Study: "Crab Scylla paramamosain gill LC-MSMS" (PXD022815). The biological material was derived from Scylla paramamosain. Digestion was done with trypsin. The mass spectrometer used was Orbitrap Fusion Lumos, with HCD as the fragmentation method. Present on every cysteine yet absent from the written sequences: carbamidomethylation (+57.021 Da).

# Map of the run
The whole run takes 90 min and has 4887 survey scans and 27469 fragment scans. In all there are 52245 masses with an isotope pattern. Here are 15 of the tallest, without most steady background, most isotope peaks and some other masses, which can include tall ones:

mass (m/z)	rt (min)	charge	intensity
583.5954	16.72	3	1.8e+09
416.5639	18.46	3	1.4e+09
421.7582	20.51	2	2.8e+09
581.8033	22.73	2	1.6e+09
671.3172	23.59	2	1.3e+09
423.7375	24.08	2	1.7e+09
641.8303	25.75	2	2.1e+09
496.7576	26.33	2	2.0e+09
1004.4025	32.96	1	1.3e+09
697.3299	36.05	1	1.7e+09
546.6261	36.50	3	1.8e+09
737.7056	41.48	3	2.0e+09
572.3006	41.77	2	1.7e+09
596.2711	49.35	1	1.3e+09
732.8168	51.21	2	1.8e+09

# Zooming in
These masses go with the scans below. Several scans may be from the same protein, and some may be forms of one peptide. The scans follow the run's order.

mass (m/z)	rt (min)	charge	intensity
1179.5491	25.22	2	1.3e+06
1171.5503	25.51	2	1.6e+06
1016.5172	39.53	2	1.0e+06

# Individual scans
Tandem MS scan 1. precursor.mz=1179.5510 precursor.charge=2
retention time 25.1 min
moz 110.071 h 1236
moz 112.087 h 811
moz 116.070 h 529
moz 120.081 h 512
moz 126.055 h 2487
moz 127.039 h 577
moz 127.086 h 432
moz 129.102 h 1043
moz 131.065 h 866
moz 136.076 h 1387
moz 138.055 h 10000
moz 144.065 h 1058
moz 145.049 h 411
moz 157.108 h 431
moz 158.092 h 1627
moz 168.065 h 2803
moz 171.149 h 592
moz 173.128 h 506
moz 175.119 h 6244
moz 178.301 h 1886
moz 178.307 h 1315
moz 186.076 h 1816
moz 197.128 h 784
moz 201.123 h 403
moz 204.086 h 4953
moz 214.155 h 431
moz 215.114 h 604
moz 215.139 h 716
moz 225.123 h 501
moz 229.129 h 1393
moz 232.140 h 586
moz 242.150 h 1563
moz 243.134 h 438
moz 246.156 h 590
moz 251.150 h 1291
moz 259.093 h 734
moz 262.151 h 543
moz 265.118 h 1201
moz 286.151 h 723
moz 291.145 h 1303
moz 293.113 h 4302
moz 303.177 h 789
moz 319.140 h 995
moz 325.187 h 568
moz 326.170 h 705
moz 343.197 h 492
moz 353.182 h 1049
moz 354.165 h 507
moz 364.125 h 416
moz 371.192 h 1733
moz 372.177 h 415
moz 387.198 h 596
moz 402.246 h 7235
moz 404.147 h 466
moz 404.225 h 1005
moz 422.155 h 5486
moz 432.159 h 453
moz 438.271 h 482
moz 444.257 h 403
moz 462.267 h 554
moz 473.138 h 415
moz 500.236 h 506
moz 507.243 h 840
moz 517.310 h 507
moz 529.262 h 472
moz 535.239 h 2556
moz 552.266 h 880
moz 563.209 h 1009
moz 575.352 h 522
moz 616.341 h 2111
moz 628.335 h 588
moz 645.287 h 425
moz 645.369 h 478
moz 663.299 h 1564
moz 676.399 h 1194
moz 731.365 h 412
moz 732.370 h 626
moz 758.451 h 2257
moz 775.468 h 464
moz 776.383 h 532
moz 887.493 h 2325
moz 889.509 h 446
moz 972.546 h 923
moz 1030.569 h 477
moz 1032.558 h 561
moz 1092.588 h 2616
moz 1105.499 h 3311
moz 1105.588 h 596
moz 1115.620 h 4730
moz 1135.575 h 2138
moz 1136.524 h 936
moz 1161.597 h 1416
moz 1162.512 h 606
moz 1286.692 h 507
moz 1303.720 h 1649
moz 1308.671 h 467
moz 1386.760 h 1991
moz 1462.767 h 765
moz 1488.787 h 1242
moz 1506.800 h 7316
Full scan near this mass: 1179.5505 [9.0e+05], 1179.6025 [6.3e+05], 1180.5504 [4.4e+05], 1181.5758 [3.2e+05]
Putative IDs:
1) VVTDN(HexNAc2Hex4)VTLTVSR [very likely]
Fragment assignments: HexNAc fragment (138.06) | Y1 (1506.80) | y1 (175.12) | HexNAc (204.09) | HexNAc-2H2O (168.07) | HexNAc-H2O (186.08) | Y0 (1303.72) | y1-17 (158.09) | y6 (676.40) | HexNAc fragment (144.07) | imm(R-17) (112.09) | y10 (1105.59) | a2 (171.15) | b6 (628.34) | y4 (462.27) | y2 (262.15) | y5 (575.35) | b5 (529.26) | y7 (775.47) | y8 (889.51) | y1-18 (157.11) | y4-18 (444.26)

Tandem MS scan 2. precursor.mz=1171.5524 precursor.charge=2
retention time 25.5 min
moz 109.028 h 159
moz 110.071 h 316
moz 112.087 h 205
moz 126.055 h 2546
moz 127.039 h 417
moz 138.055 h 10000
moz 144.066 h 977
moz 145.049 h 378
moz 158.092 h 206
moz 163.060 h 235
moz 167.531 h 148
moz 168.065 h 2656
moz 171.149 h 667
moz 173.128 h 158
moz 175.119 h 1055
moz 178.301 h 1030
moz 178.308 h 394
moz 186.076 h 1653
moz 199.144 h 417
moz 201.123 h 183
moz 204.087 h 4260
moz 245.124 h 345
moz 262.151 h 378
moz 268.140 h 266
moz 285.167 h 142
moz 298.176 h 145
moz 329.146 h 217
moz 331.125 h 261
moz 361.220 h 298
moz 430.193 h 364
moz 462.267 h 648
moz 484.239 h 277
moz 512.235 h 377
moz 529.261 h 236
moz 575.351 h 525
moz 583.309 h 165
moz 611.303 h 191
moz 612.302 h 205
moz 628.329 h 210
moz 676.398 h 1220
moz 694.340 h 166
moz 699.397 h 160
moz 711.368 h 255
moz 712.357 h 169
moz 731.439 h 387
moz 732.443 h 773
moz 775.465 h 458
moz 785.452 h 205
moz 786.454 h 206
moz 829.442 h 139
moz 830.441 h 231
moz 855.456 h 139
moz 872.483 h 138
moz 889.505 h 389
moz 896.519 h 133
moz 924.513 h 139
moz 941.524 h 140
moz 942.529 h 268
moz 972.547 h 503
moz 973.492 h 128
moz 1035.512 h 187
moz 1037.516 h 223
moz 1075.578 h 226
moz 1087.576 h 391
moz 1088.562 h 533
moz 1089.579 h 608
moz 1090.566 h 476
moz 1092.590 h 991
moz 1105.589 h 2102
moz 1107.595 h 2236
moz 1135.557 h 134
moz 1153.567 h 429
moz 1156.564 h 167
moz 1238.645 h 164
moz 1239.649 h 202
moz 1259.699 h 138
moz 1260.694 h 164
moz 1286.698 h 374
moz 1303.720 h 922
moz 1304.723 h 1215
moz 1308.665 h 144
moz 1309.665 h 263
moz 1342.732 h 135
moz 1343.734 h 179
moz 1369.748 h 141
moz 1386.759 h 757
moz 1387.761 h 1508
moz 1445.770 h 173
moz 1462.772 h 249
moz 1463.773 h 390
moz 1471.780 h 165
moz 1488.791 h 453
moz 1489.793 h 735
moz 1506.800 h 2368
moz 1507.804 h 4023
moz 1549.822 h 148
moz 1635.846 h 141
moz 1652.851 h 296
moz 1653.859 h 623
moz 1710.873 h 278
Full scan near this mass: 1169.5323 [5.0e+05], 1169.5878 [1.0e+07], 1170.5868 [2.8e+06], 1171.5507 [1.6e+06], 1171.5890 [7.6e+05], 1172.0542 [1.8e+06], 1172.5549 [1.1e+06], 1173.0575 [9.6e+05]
Putative IDs:
1) VVTDN(HexNAc2Hex3Fuc1)VTLTVSR [very likely]
Fragment assignments: HexNAc fragment (138.06) | HexNAc (204.09) | Y1 iso1 (1507.80) | HexNAc-2H2O (168.07) | Y1 (1506.80) | y10 (1105.59) | HexNAc-H2O (186.08) | y6 (676.40) | Y0 iso1 (1304.72) | y1 (175.12) | HexNAc fragment (144.07) | Y0 (1303.72) | a2 (171.15) | y4 (462.27) | y10-17 (1088.56) | y5 (575.35) | y7 (775.47) | b2 (199.14) | y10-18 (1087.58) | y8 (889.51) | y2 (262.15) | b5-17 (512.24) | VTDN internal (430.19) | y2-17 (245.12) | y3 (361.22) | Y1+Fuc (1652.85) | TDN internal (331.13) | b7-18 (711.37) | b5 (529.26) | DNV internal (329.15) | b6 (628.33) | y1-17 (158.09) | imm(R-17) (112.09) | b6-17 (611.30) | VT internal (201.12) | b7-17 (712.36) | VT-28 internal (173.13) | y8-17 (872.48)

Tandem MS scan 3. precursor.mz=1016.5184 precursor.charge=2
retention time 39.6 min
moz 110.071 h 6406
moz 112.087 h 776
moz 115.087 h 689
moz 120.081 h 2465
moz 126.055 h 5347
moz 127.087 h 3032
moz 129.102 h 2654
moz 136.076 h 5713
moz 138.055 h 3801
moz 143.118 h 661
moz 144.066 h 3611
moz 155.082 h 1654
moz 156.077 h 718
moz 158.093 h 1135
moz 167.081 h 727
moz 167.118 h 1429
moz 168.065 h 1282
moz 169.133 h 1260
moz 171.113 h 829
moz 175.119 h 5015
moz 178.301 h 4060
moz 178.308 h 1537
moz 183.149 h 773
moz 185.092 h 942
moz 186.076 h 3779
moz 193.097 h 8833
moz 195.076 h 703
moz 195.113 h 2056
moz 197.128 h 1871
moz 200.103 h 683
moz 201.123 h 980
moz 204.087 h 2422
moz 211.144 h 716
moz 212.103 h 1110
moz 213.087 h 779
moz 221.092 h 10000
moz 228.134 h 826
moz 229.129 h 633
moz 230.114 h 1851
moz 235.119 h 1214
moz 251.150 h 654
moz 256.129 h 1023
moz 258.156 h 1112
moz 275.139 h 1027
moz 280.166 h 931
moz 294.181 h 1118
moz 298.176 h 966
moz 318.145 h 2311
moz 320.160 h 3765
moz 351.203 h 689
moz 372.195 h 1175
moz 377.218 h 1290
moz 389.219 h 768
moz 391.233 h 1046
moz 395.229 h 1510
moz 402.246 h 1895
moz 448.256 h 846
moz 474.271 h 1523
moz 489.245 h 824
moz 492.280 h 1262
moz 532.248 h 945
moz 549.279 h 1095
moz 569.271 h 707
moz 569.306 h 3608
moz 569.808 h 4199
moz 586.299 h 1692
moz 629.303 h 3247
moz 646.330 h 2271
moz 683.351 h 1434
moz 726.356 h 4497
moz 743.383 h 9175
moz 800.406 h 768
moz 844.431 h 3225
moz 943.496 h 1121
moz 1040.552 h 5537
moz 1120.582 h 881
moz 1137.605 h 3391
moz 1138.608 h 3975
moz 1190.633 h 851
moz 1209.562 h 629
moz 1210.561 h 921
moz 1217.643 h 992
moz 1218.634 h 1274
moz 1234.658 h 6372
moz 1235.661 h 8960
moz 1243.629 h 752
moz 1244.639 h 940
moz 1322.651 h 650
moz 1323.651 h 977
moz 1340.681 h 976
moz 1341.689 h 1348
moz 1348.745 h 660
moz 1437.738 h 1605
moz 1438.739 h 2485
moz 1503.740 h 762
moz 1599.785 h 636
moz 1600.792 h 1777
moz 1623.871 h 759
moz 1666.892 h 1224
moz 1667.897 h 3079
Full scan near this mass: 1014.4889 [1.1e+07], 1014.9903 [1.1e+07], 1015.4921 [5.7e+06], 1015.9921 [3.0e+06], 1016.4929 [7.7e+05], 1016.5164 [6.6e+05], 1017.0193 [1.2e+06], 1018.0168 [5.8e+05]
Putative IDs:
1) GYVLPPPVT(O-HexNAc1Hex1)PPPNYR [very likely]
Fragment assignments: b2 (221.09) | y6 (743.38) | y11 iso1 (1235.66) | a2 (193.10) | y11 (1234.66) | imm(Y) (136.08) | y9 (1040.55) | y1 (175.12) | y6-17 (726.36) | y10^2 iso1 (569.81) | y10 iso1 (1138.61) | HexNAc fragment (138.06) | HexNAc-H2O (186.08) | b3 (320.16) | HexNAc fragment (144.07) | y10^2 (569.31) | y10 (1137.61) | y5-17 (629.30) | y7 (844.43) | HexNAc (204.09) | y5 (646.33) | PP internal (195.11) | PV internal (197.13) | PPVT internal (395.23) | PP-28 internal (167.12) | HexNAc-2H2O (168.07) | PPPVT internal (492.28) | PV-28 internal (169.13) | Y0 (1666.89) | y1-17 (158.09) | y8 (943.50) | PPV internal (294.18) | PN internal (212.10) | y4 (549.28) | PPPV internal (391.23) | VT internal (201.12) | PVT internal (298.18) | y4-17 (532.25) | PVT-18 internal (280.17) | y10-17 (1120.58) | imm(R-17) (112.09) | LP-28 internal (183.15) | LP internal (211.14) | PPPNY internal (569.27)

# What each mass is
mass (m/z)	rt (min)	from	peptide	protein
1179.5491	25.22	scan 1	VVTDN(HexNAc2Hex4)VTLTVSR	Basement membrane-specific heparan sulfate proteoglycan core protein (A0AAW0UMJ9)
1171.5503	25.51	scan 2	VVTDN(HexNAc2Hex3Fuc1)VTLTVSR	Basement membrane-specific heparan sulfate proteoglycan core protein (A0AAW0UMJ9)
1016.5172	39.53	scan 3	GYVLPPPVT(O-HexNAc1Hex1)PPPNYR	Collagen IV NC1 domain-containing protein (A0AAW0U336)